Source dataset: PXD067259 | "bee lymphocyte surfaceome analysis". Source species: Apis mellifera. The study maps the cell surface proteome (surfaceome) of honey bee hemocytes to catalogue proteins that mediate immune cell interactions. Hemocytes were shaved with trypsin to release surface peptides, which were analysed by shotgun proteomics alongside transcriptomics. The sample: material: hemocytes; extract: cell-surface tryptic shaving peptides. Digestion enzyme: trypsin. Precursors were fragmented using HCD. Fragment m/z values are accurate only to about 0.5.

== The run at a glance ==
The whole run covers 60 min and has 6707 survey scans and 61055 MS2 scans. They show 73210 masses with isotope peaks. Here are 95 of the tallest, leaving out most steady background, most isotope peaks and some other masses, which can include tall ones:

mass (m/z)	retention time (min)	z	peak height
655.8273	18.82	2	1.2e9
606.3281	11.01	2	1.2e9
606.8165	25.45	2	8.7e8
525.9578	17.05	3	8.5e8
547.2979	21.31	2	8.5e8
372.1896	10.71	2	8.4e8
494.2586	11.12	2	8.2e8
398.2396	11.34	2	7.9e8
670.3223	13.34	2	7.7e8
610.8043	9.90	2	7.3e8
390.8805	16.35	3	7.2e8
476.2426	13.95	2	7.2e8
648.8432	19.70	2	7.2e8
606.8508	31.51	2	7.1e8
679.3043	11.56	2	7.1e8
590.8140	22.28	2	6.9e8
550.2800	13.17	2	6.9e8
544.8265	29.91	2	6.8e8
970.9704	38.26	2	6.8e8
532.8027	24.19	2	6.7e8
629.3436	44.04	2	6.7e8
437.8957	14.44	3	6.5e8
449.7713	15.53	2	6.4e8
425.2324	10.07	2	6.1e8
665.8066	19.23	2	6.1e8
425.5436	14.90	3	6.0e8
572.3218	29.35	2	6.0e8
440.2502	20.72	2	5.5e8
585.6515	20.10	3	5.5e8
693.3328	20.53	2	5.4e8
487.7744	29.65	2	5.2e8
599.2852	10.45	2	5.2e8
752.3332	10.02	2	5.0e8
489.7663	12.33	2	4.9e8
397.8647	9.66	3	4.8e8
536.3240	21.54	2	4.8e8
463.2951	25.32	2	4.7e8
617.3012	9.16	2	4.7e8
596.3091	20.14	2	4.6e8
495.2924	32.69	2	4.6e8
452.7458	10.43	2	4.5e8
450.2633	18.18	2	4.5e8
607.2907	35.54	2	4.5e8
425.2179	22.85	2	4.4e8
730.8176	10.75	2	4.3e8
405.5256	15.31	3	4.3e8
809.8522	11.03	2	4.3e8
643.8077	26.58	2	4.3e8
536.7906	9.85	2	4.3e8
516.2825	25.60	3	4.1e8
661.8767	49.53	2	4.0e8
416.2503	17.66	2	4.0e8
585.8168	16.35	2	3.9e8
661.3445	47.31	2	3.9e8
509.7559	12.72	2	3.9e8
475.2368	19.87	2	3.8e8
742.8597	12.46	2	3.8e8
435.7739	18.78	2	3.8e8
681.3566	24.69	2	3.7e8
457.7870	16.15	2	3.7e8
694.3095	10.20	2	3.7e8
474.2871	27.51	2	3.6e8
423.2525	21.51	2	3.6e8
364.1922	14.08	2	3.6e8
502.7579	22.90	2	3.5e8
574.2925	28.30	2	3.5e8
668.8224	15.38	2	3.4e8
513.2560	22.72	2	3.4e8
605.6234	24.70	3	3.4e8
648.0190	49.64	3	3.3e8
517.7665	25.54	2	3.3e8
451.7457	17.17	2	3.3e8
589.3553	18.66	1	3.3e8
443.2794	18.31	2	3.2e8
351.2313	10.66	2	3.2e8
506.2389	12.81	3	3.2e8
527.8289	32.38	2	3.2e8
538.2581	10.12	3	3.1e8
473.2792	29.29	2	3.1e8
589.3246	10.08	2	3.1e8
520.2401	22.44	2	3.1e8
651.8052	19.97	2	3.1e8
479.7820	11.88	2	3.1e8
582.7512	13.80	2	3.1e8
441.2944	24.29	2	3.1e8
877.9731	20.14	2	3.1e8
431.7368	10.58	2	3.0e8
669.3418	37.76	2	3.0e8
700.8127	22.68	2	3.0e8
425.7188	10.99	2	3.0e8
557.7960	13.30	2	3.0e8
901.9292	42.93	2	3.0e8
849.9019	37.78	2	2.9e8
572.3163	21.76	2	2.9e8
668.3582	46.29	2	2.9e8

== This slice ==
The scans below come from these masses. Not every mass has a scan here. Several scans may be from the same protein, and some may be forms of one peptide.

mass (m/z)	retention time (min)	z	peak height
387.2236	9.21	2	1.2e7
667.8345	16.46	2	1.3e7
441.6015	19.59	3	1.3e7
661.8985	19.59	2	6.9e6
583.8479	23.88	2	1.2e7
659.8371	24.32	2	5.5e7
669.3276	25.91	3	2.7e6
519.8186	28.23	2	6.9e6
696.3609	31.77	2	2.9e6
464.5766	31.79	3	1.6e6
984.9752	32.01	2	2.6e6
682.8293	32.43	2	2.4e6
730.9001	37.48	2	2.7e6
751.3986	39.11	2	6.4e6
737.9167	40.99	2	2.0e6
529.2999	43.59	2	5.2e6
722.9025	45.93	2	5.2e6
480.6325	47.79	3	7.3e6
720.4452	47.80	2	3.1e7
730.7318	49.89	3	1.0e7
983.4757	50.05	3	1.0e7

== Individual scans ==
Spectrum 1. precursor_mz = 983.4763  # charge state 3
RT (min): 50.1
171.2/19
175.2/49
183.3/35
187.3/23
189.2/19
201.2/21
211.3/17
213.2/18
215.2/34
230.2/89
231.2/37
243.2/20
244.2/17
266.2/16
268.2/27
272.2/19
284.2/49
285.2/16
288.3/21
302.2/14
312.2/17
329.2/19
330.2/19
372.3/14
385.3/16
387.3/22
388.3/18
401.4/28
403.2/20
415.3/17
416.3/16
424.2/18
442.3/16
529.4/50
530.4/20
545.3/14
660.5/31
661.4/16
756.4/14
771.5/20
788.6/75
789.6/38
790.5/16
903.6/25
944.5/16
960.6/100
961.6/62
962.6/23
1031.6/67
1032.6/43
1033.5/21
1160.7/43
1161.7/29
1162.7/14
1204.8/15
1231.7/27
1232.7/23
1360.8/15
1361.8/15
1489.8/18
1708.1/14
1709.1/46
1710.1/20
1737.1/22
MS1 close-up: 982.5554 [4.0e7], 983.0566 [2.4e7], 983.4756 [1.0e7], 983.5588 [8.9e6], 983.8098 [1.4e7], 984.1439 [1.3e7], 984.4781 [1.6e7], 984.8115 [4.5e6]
Assignments:
171.2  b2-H2O
175.2  y1
189.2  b2
201.2  y3²⁺
284.2  b3-H2O
288.3  y2
302.2  b3
385.3  b4-H2O
401.4  y3
403.2  b4
442.3  b5-H2O
529.4  y5
530.4  y5 iso1
660.5  y6
661.4  y6 iso1
771.5  y7-NH3
788.6  y7
789.6  y7 iso1
903.6  y8
960.6  y9
961.6  y9 iso1
1031.6  y10
1032.6  y10 iso1
1160.7  y11
1161.7  y11 iso1
1231.7  y12
1232.7  y12 iso1
1360.8  y13
1361.8  y13 iso1
1489.8  y14
Top candidate: STITGIEMFHQTLEEAEAGDQMGALLR
P(correct): 99%
Source protein: Elongation factor Tu (408328, A0A7M7R6B3)

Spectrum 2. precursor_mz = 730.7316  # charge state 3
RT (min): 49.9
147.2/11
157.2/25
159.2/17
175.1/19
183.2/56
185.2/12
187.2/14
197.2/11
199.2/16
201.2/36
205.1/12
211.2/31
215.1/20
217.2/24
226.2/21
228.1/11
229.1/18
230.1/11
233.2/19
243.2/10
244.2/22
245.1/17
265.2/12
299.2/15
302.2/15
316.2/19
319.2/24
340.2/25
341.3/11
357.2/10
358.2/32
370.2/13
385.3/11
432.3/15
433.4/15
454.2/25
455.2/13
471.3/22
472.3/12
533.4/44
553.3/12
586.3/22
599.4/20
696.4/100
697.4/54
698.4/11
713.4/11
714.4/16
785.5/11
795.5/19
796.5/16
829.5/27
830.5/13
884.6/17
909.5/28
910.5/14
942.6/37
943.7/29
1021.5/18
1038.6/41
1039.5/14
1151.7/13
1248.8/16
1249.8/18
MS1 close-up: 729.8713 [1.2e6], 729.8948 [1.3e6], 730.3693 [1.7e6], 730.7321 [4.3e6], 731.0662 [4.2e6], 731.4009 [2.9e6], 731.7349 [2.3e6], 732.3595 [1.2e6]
Assignments:
157.2  y1-H2O
175.1  y1
201.2  a2
211.2  b2-H2O
229.1  b2
302.2  y3-NH3
316.2  a3
319.2  y3
432.3  y4
533.4  y5
696.4  y6
697.4  y6 iso1
795.5  y7
829.5  b7 or b14²⁺
909.5  y8
910.5  y8 iso1
942.6  b8
1021.5  y9-NH3 or b9-H2O
1038.6  y9
1151.7  y10
1248.8  y11
Top candidate: DLDKPFLLPIENVYTISGR
P(correct): 99%
Source protein: Elongation factor Tu (408328, A0A7M7R6B3)

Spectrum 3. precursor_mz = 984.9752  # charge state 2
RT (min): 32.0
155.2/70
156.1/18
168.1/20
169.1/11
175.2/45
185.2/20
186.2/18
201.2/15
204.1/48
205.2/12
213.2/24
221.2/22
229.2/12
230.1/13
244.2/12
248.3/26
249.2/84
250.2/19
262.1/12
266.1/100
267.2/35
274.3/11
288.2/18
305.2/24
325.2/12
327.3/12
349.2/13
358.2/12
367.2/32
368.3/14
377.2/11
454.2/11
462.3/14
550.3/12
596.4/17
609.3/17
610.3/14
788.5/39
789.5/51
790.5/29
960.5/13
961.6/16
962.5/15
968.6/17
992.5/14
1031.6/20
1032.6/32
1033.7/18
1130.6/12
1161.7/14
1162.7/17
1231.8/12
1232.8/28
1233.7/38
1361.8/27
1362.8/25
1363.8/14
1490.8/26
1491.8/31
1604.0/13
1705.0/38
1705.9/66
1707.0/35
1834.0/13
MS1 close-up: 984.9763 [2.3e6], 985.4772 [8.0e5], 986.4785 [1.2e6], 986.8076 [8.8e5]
Against scan 1, this peptide measures about 979.47 Da lighter. Shared peaks include scan 1's y1, y2, y7, y9, y10 and y12.
Assignments:
175.2  y1
248.3  b2-H2O
249.2  b2-NH3
266.1  b2
288.2  y2
349.2  b3-H2O
367.2  b3
454.2  y4-H2O
462.3  b4-H2O
609.3  b5
788.5  y7
960.5  y9
992.5  b9-NH3
1031.6  y10
1231.8  y12
Top candidate: HQTLEEAEAGDQMGALLR
P(correct): 99%
Source protein: Elongation factor Tu (408328, A0A7M7R6B3)

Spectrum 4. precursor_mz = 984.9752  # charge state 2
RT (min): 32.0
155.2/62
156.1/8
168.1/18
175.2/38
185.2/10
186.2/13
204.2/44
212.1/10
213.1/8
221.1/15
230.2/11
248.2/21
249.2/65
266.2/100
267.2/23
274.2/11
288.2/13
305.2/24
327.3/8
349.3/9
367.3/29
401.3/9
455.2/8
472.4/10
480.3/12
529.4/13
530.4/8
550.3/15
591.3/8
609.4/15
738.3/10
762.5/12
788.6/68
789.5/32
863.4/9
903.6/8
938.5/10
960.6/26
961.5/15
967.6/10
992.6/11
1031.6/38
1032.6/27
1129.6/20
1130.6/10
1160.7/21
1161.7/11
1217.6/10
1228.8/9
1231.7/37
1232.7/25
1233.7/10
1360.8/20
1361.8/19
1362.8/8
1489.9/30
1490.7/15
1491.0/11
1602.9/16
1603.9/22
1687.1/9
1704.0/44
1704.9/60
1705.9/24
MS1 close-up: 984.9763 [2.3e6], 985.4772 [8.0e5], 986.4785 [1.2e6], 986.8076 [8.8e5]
The same precursor as scan 3 and at about the same time. Recurring here: that scan's b3, b5, y1, y2, y7, y9, y10 and y12.
Assignments:
175.2  y1
248.2  b2-H2O
249.2  b2-NH3
266.2  b2
288.2  y2
349.3  b3-H2O
367.3  b3
401.3  y3
472.4  y4
480.3  b4
529.4  y5
591.3  b5-H2O
609.4  b5
738.3  b6
788.6  y7
789.5  y7 iso1
903.6  y8
938.5  b8
960.6  y9
961.5  y9 iso1
992.6  b9-NH3
1031.6  y10
1032.6  y10 iso1
1160.7  y11
1161.7  y11 iso1
1231.7  y12
1232.7  y12 iso1
1360.8  y13
1361.8  y13 iso1
1489.9  y14
1490.7  y14 iso1
1602.9  y15
1704.0  y16
Top candidate: HQTLEEAEAGDQMGALLR
P(correct): 99%
Source protein: Elongation factor Tu (408328, A0A7M7R6B3)

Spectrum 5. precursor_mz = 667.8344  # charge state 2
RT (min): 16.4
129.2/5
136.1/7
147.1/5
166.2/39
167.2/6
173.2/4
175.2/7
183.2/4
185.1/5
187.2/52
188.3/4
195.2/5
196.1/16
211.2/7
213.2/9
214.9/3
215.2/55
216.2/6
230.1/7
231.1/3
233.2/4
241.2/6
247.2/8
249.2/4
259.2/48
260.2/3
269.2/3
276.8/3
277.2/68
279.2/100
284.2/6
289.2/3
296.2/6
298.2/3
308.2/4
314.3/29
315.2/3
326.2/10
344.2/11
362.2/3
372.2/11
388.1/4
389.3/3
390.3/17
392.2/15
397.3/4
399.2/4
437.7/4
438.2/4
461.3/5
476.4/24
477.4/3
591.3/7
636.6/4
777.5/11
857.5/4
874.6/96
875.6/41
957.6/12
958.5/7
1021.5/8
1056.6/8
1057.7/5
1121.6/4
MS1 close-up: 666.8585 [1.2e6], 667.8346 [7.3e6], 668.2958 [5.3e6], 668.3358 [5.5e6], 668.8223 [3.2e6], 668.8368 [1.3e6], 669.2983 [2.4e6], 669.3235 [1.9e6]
Assignments:
175.2  y1
187.2  a2
215.2  b2
296.2  b3-H2O
314.3  b3
372.2  y3-NH3
461.3  b4
476.4  y4
477.4  y4 iso1
591.3  y5
777.5  y7
857.5  y8-NH3
874.6  y8
875.6  y8 iso1
1021.5  y9
Top candidate: TLVM[Oxidation]PGEDSTIR
P(correct): 99%
Source protein: Elongation factor Tu (408328, A0A7M7R6B3)

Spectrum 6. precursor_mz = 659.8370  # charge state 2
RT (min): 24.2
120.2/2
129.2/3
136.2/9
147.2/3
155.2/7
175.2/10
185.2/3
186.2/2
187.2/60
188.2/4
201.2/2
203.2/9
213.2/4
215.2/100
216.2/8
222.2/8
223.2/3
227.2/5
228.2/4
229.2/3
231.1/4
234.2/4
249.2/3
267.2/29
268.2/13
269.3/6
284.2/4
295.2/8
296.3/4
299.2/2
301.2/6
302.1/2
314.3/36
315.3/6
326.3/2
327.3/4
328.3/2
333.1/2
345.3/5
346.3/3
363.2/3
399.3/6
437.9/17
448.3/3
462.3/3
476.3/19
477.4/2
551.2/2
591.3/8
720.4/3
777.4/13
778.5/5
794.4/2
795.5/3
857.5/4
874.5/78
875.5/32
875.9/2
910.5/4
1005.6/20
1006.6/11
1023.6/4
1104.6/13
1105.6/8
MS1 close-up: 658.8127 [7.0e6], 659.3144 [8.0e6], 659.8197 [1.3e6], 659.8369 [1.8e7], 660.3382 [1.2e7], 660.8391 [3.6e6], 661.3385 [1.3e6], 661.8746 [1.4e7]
Against scan 5, the neutral mass is about 15.99 Da lighter. Shared peaks include scan 5's b2, b3, y1, y4, y5, y7 and y8. Moved by the same mass: scan 5's y9 to 1005.6.
Assignments:
175.2  y1
187.2  a2
215.2  b2
314.3  b3
437.9  y8²⁺
476.3  y4
477.4  y4 iso1
591.3  y5
720.4  y6
777.4  y7
778.5  y7 iso1
857.5  y8-NH3
874.5  y8
875.5  y8 iso1
1005.6  y9
1006.6  y9 iso1
1104.6  y10
1105.6  y10 iso1
Top candidate: TLVMPGEDSTIR
P(correct): 99%
Source protein: Elongation factor Tu (408328, A0A7M7R6B3)

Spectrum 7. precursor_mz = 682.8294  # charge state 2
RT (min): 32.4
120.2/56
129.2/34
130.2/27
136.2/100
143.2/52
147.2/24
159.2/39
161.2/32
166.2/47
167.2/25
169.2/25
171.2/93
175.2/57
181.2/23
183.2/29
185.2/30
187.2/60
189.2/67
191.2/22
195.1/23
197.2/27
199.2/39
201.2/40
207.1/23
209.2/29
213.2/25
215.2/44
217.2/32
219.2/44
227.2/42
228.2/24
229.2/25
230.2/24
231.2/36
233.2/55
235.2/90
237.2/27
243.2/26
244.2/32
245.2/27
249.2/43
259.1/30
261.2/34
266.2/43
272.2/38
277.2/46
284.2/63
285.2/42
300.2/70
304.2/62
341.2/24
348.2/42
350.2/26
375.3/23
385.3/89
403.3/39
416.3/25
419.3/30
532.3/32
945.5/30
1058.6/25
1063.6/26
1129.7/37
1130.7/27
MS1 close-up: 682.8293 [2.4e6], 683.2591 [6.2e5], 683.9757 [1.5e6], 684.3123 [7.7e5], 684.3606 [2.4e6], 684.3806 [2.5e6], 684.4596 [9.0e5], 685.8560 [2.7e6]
Assignments:
161.2  a2
171.2  b2-H2O
189.2  b2
284.2  b3-H2O
375.3  a4
385.3  y3
403.3  b4
532.3  y4
945.5  y8-NH3
1063.6  y9
Top candidate: STITGIEMFHQT
P(correct): 98%
Source protein: Elongation factor Tu (408328, A0A7M7R6B3)

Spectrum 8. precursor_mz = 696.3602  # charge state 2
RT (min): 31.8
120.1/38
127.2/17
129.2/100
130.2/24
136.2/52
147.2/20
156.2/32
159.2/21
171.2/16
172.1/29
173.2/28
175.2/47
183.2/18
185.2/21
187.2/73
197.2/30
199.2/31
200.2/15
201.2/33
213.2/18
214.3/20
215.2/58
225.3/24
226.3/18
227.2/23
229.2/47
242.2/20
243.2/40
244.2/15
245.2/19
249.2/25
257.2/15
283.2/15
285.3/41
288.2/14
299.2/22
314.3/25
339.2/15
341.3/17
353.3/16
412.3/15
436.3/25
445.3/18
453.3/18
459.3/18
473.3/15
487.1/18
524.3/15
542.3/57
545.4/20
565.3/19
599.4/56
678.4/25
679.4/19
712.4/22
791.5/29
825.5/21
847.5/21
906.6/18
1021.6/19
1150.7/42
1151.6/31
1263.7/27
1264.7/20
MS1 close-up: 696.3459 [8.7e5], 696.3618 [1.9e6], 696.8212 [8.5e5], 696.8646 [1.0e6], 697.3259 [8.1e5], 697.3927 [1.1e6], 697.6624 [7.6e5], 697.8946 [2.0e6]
Assignments:
120.1  immonium F
175.2  y1
214.3  a2
225.3  b2-NH3
242.2  b2
353.3  b3-H2O
436.3  y3
565.3  y4
678.4  y5
791.5  y6
906.6  y7
1021.6  y8
1150.7  y9
1151.6  y9 iso1
1263.7  y10
1264.7  y10 iso1
Top candidate: KLEDDILEFNR
P(correct): 99%
Source protein: Septin (LOC408882, A0A7M7GXI3)

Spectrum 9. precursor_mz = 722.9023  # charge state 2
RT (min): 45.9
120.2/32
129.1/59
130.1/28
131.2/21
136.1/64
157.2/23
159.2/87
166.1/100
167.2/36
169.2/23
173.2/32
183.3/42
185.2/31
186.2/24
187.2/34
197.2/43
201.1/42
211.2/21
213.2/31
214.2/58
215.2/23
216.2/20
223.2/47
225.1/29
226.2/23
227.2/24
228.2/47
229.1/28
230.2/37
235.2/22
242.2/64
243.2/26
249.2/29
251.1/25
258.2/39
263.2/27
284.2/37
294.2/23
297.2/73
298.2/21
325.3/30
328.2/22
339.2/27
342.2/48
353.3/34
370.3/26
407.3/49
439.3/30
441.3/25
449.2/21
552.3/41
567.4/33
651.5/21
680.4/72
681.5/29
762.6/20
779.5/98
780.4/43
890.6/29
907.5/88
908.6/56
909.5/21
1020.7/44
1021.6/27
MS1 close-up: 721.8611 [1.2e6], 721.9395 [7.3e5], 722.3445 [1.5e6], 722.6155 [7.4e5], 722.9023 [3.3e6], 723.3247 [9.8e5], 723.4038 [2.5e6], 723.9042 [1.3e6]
Assignments:
120.2  immonium F
166.1  y1
226.2  b2
297.2  y2
339.2  b3
407.3  y3-H2O
567.4  b5
680.4  b6
681.5  b6 iso1
779.5  b7
780.4  b7 iso1
890.6  b8-NH3
907.5  b8
908.6  b8 iso1
1020.7  b9
1021.6  b9 iso1
Top candidate: KPINNLVQIQMF
P(correct): 99%
Source protein: Elongation factor Tu (408328, A0A7M7R6B3)

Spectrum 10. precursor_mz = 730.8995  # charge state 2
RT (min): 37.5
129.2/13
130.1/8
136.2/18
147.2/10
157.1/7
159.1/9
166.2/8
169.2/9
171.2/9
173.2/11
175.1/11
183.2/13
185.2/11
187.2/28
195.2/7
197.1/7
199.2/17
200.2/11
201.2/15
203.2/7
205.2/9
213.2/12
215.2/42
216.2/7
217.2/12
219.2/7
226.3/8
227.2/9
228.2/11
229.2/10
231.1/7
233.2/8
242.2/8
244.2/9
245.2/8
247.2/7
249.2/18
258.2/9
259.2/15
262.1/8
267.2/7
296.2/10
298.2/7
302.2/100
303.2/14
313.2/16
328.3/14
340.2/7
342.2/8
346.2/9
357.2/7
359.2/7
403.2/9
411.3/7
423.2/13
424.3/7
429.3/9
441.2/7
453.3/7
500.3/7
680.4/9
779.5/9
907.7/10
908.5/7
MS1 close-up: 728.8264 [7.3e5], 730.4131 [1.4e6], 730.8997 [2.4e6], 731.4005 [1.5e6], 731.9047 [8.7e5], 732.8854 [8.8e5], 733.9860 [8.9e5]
Relative to scan 9, the neutral mass is about 15.99 Da heavier. Shared peaks include that scan's b2, b6, b7, b8 and y1. Shifted by that mass: that scan's y2 to 313.2.
Assignments:
166.2  y1
226.3  b2
313.2  y2
423.2  y3-H2O
441.2  y3
453.3  b4
680.4  b6
779.5  b7
907.7  b8
908.5  b8 iso1
Top candidate: KPINNLVQIQM[Oxidation]F
P(correct): 90%
Source protein: Elongation factor Tu (408328, A0A7M7R6B3)

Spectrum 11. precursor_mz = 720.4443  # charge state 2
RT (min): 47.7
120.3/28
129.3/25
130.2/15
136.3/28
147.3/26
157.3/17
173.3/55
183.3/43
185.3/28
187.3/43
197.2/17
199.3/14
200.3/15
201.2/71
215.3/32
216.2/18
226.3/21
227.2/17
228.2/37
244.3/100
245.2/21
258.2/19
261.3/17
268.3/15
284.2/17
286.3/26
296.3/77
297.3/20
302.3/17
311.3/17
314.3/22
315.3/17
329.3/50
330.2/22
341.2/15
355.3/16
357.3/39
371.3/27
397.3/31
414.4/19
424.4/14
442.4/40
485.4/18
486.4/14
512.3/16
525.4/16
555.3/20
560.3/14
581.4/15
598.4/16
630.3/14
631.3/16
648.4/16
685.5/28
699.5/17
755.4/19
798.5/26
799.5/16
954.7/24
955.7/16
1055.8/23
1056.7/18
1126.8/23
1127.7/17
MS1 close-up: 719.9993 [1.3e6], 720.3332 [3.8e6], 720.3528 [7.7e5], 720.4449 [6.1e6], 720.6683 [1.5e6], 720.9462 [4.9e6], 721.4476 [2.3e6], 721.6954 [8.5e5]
Assignments:
129.3  y1-H2O
147.3  y1
173.3  a2
183.3  b2-H2O
201.2  b2
226.3  y2-H2O
244.3  y2
286.3  a3
296.3  b3-H2O
314.3  b3
357.3  y3
486.4  b5
525.4  b6-H2O
685.5  y6
755.4  b8
798.5  y7
799.5  y7 iso1
954.7  y9
955.7  y9 iso1
1055.8  y10
1056.7  y10 iso1
1126.8  y11
1127.7  y11 iso1
Top candidate: VTIATGVITNILPK
P(correct): 99%
Source protein: Elongation factor Tu (408328, A0A7M7R6B3)

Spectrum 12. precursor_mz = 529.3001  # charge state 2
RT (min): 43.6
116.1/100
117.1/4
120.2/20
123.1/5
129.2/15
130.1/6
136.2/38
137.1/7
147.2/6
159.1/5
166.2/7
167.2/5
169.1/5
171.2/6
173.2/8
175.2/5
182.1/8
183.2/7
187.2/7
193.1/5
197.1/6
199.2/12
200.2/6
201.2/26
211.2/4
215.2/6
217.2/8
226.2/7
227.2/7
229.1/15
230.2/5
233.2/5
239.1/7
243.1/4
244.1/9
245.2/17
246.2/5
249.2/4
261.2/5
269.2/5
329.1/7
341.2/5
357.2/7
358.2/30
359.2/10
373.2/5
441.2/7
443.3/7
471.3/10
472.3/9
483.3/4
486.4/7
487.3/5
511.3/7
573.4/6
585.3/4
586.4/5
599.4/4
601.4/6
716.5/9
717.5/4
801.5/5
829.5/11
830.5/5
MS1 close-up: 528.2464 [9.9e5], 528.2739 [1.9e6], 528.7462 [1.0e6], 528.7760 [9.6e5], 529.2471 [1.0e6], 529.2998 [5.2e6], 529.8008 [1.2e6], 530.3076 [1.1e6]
Assignments:
116.1  y1
120.2  immonium F
201.2  a2
229.1  b2 or y2
358.2  y6²⁺
586.4  y5
716.5  b6
717.5  b6 iso1
801.5  a7
829.5  y7 or b7
Top candidate: DLDKPFLLP
P(correct): 90%
Source protein: Elongation factor Tu (408328, A0A7M7R6B3)

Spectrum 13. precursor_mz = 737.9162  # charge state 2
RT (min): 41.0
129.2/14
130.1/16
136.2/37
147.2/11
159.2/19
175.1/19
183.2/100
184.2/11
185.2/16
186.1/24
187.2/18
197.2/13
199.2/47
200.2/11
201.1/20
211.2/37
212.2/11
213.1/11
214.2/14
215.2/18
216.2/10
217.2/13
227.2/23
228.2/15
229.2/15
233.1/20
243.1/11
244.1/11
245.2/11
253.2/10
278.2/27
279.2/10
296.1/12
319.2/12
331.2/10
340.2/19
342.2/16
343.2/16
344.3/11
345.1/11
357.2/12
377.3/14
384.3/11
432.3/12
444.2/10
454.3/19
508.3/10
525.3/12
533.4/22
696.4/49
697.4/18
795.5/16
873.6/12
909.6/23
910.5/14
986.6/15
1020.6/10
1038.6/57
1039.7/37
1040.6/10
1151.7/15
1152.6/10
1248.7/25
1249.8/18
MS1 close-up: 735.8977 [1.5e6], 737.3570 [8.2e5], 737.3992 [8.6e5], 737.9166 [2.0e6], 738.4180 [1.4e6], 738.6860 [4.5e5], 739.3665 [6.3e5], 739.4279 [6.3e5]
Relative to scan 2, this peptide measures about 715.36 Da lighter. The peaks in common include scan 2's y4, y5, y6, y7, y8, y9, y10 and y11. Moved by the same mass: that scan's b8 to 227.2 (b2 here).
Assignments:
136.2  immonium Y
175.1  y1
199.2  a2
214.2  y2-H2O
215.2  y2-NH3
227.2  b2
319.2  y3
432.3  y4
533.4  y5
696.4  y6
697.4  y6 iso1
795.5  y7
909.6  y8
910.5  y8 iso1
1020.6  y9-H2O
1038.6  y9
1039.7  y9 iso1
1151.7  y10
1152.6  y10 iso1
1248.7  y11
1249.8  y11 iso1
Top candidate: LLPIENVYTISGR
P(correct): 99%
Source protein: Elongation factor Tu (408328, A0A7M7R6B3)

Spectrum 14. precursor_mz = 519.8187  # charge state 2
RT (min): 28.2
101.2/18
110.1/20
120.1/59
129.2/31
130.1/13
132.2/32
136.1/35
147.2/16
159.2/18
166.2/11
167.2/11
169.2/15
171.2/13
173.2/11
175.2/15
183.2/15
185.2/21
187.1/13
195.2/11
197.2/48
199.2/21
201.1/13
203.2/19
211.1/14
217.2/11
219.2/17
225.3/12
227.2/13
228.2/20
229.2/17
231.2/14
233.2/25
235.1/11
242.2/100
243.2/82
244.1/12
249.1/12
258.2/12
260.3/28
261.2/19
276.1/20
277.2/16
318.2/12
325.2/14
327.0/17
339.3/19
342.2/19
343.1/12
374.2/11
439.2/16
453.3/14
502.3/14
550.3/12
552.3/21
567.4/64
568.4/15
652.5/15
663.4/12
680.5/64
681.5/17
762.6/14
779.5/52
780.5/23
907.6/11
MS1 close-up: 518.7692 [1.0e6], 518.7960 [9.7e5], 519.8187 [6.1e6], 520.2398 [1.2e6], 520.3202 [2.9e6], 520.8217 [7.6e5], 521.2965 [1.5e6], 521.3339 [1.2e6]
Against scan 9, this peptide measures about 406.17 Da lighter. Recurring here: that scan's b3, b5, b6, b7 and b8.
Assignments:
101.2  a1
132.2  y1
242.2  y2-H2O
260.3  y2
339.3  b3
453.3  b4
550.3  b5-NH3
567.4  b5
568.4  b5 iso1
663.4  b6-NH3
680.5  b6
681.5  b6 iso1
779.5  b7
780.5  b7 iso1
907.6  b8
Top candidate: KPINNLVQI
P(correct): 99%
Source protein: Elongation factor Tu (408328, A0A7M7R6B3)

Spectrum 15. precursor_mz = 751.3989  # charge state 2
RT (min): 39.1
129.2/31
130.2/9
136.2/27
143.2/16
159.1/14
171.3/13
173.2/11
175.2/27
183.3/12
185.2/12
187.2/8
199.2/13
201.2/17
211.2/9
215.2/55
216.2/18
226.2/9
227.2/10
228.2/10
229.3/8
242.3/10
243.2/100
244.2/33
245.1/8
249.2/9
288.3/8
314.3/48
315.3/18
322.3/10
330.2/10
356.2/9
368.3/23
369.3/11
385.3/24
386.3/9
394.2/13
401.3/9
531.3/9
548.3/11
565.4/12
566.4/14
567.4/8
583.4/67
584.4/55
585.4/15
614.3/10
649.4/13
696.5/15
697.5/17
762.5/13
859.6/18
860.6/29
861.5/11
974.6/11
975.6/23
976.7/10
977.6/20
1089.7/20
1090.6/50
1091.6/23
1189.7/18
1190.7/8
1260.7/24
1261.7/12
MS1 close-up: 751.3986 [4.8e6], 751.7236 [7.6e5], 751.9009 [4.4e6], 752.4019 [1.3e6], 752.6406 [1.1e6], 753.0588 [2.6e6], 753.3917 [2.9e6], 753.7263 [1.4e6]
Assignments:
136.2  immonium Y
175.2  y1
215.2  a2
243.2  b2
288.3  y2
314.3  b3
368.3  y3-NH3
385.3  y3
565.4  y5-H2O
566.4  y5-NH3
583.4  y5
696.5  y6
859.6  y7
974.6  y8
1089.7  y9
Top candidate: LEAVDDYIPTPIR
P(correct): 99%
Source protein: Elongation factor Tu (408328, A0A7M7R6B3)

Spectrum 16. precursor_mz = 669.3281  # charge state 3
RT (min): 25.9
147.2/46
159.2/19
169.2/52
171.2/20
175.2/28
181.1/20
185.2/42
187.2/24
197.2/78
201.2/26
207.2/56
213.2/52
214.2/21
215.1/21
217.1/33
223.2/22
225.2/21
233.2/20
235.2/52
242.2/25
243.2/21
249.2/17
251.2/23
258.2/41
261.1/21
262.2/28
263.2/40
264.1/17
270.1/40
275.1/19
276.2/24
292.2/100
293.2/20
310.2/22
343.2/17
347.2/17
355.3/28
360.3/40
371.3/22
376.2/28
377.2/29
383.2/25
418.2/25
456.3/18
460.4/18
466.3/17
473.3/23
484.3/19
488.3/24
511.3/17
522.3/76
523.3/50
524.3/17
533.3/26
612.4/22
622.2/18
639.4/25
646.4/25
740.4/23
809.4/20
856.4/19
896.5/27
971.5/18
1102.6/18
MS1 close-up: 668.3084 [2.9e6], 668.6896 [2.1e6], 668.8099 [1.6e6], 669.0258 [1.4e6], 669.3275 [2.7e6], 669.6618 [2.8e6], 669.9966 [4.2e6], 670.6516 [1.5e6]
Assignments:
147.2  y1
235.2  b5²⁺
276.2  y2
347.2  y3
418.2  y4
533.3  y5
639.4  b7
646.4  y6
740.4  b8
809.4  y7
896.5  y8
Top candidate: GAKPDGLTPDGTSYLDAAEK
P(correct): 99%
Source protein: Myotrophin (551350, A0A7M7RAC1)

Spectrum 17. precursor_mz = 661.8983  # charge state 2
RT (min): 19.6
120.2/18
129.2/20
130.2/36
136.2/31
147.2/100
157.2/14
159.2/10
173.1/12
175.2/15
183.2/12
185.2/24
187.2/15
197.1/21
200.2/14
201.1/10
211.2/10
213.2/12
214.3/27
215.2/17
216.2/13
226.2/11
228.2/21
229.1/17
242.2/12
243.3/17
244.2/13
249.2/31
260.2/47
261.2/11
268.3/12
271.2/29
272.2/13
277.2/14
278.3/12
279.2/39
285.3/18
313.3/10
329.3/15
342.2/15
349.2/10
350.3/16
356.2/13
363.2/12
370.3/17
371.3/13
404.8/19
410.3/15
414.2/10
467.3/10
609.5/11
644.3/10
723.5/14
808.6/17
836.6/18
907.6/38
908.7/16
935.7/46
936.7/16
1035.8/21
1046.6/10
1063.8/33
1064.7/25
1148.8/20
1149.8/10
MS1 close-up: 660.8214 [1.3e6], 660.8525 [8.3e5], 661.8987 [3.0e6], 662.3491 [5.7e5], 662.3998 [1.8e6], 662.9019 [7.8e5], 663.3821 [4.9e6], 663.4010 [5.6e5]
Assignments:
129.2  a1 or y1-H2O
130.2  y1-NH3
147.2  y1
242.2  y2-H2O
243.3  y2-NH3
260.2  y2
268.3  b2-NH3
285.3  b2
370.3  y3-H2O
467.3  a4
609.5  b5
723.5  b6
808.6  a7
836.6  b7
935.7  b8
936.7  b8 iso1
1046.6  b9-NH3
1063.8  b9
1064.7  b9 iso1
1148.8  a10 or y10-H2O
Top candidate: RKPINNLVQIQ
P(correct): 99%
Source protein: Elongation factor Tu (408328, A0A7M7R6B3)

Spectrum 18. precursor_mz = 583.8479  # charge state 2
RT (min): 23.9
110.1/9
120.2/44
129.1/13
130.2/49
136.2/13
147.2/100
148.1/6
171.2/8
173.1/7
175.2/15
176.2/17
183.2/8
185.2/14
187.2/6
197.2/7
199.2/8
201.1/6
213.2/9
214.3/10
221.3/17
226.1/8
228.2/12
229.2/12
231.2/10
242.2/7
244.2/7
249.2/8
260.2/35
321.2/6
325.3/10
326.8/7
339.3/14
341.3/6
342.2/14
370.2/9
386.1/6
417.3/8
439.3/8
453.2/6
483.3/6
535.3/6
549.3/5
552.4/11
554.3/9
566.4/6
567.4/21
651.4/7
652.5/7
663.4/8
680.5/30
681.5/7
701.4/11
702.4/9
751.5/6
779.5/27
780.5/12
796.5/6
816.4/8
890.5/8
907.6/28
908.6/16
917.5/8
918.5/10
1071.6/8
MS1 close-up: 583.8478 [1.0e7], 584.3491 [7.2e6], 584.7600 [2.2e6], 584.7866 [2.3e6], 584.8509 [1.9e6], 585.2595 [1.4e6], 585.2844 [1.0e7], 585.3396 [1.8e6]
Compared with scan 14, the neutral mass is about 128.06 Da heavier. Shared peaks include that scan's b3, b4, b5, b6, b7 and b8. Shifted by that mass: that scan's y1 to 260.2 (y2 here).
Assignments:
129.1  y1-H2O
130.2  y1-NH3
147.2  y1
226.1  b2
242.2  y2-H2O
260.2  y2
321.2  b3-H2O
339.3  b3
370.2  y3-H2O
453.2  b4
549.3  b5-H2O
567.4  b5
652.5  a6
663.4  b6-NH3
680.5  b6
681.5  b6 iso1
751.5  a7
779.5  b7
780.5  b7 iso1
890.5  b8-NH3
907.6  b8
908.6  b8 iso1
Top candidate: KPINNLVQIQ
P(correct): 99%
Source protein: Elongation factor Tu (408328, A0A7M7R6B3)

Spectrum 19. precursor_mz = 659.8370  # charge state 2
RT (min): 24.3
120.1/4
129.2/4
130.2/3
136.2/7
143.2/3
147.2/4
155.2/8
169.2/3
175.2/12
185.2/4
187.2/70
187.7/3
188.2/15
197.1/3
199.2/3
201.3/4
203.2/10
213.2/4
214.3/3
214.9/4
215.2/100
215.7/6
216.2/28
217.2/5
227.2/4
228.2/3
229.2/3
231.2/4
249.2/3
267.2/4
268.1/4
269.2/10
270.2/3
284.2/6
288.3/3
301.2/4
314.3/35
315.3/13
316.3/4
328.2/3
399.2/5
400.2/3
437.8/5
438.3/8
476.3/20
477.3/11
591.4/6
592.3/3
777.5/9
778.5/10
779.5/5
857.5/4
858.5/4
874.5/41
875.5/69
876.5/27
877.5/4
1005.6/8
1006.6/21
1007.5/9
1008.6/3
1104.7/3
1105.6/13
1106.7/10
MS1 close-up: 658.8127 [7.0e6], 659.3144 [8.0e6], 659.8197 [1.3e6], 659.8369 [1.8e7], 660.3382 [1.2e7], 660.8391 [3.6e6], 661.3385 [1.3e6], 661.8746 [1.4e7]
Same precursor as scan 6 and at about the same time. Recurring here: scan 6's y1, y4, y5, y7, y8, y8²⁺, y9 and y10.
Assignments:
175.2  y1
187.2  a2
197.1  b2-H2O
215.2  b2
288.3  y2
314.3  b3
437.8  y8²⁺
476.3  y4
591.4  y5
592.3  y5 iso1
777.5  y7
857.5  y8-NH3
874.5  y8
1005.6  y9
1104.7  y10
Top candidate: TLVMPGEDSTIR
P(correct): 99%
Source protein: Elongation factor Tu (408328, A0A7M7R6B3)

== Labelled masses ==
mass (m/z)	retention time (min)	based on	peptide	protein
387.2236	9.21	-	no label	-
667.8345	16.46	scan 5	TLVM[Oxidation]PGEDSTIR	Elongation factor Tu (A0A7M7R6B3)
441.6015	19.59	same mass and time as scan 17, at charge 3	RKPINNLVQIQ	Elongation factor Tu (A0A7M7R6B3)
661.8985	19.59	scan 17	RKPINNLVQIQ	Elongation factor Tu (A0A7M7R6B3)
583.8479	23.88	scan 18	KPINNLVQIQ	Elongation factor Tu (A0A7M7R6B3)
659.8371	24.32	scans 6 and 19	TLVMPGEDSTIR	Elongation factor Tu (A0A7M7R6B3)
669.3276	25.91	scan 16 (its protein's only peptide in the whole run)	GAKPDGLTPDGTSYLDAAEK	Myotrophin (A0A7M7RAC1) (rests on one peptide)
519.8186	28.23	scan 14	KPINNLVQI	Elongation factor Tu (A0A7M7R6B3)
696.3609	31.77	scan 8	KLEDDILEFNR	Septin (A0A7M7GXI3)
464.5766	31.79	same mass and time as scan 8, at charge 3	KLEDDILEFNR	Septin (A0A7M7GXI3)
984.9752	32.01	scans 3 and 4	HQTLEEAEAGDQMGALLR	Elongation factor Tu (A0A7M7R6B3)
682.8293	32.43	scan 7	STITGIEMFHQT	Elongation factor Tu (A0A7M7R6B3)
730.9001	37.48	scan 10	KPINNLVQIQM[Oxidation]F	Elongation factor Tu (A0A7M7R6B3)
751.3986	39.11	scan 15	LEAVDDYIPTPIR	Elongation factor Tu (A0A7M7R6B3)
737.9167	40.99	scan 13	LLPIENVYTISGR	Elongation factor Tu (A0A7M7R6B3)
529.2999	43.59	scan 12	DLDKPFLLP	Elongation factor Tu (A0A7M7R6B3)
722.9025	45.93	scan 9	KPINNLVQIQMF	Elongation factor Tu (A0A7M7R6B3)
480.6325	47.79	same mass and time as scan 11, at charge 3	VTIATGVITNILPK	Elongation factor Tu (A0A7M7R6B3)
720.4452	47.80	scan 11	VTIATGVITNILPK	Elongation factor Tu (A0A7M7R6B3)
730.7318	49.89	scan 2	DLDKPFLLPIENVYTISGR	Elongation factor Tu (A0A7M7R6B3)
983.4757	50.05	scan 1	STITGIEMFHQTLEEAEAGDQMGALLR	Elongation factor Tu (A0A7M7R6B3)

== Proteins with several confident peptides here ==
- Scans 1, 2, 3, 4, 5, 6, 7, 9, 10, 11, 12, 13, 14, 15, 17, 18 and 19: 13 peptides of Elongation factor Tu (408328, A0A7M7R6B3). These scans cover residues 244-275, 305-331, 371-383, 399-410 and 432-445 of its 469 residues.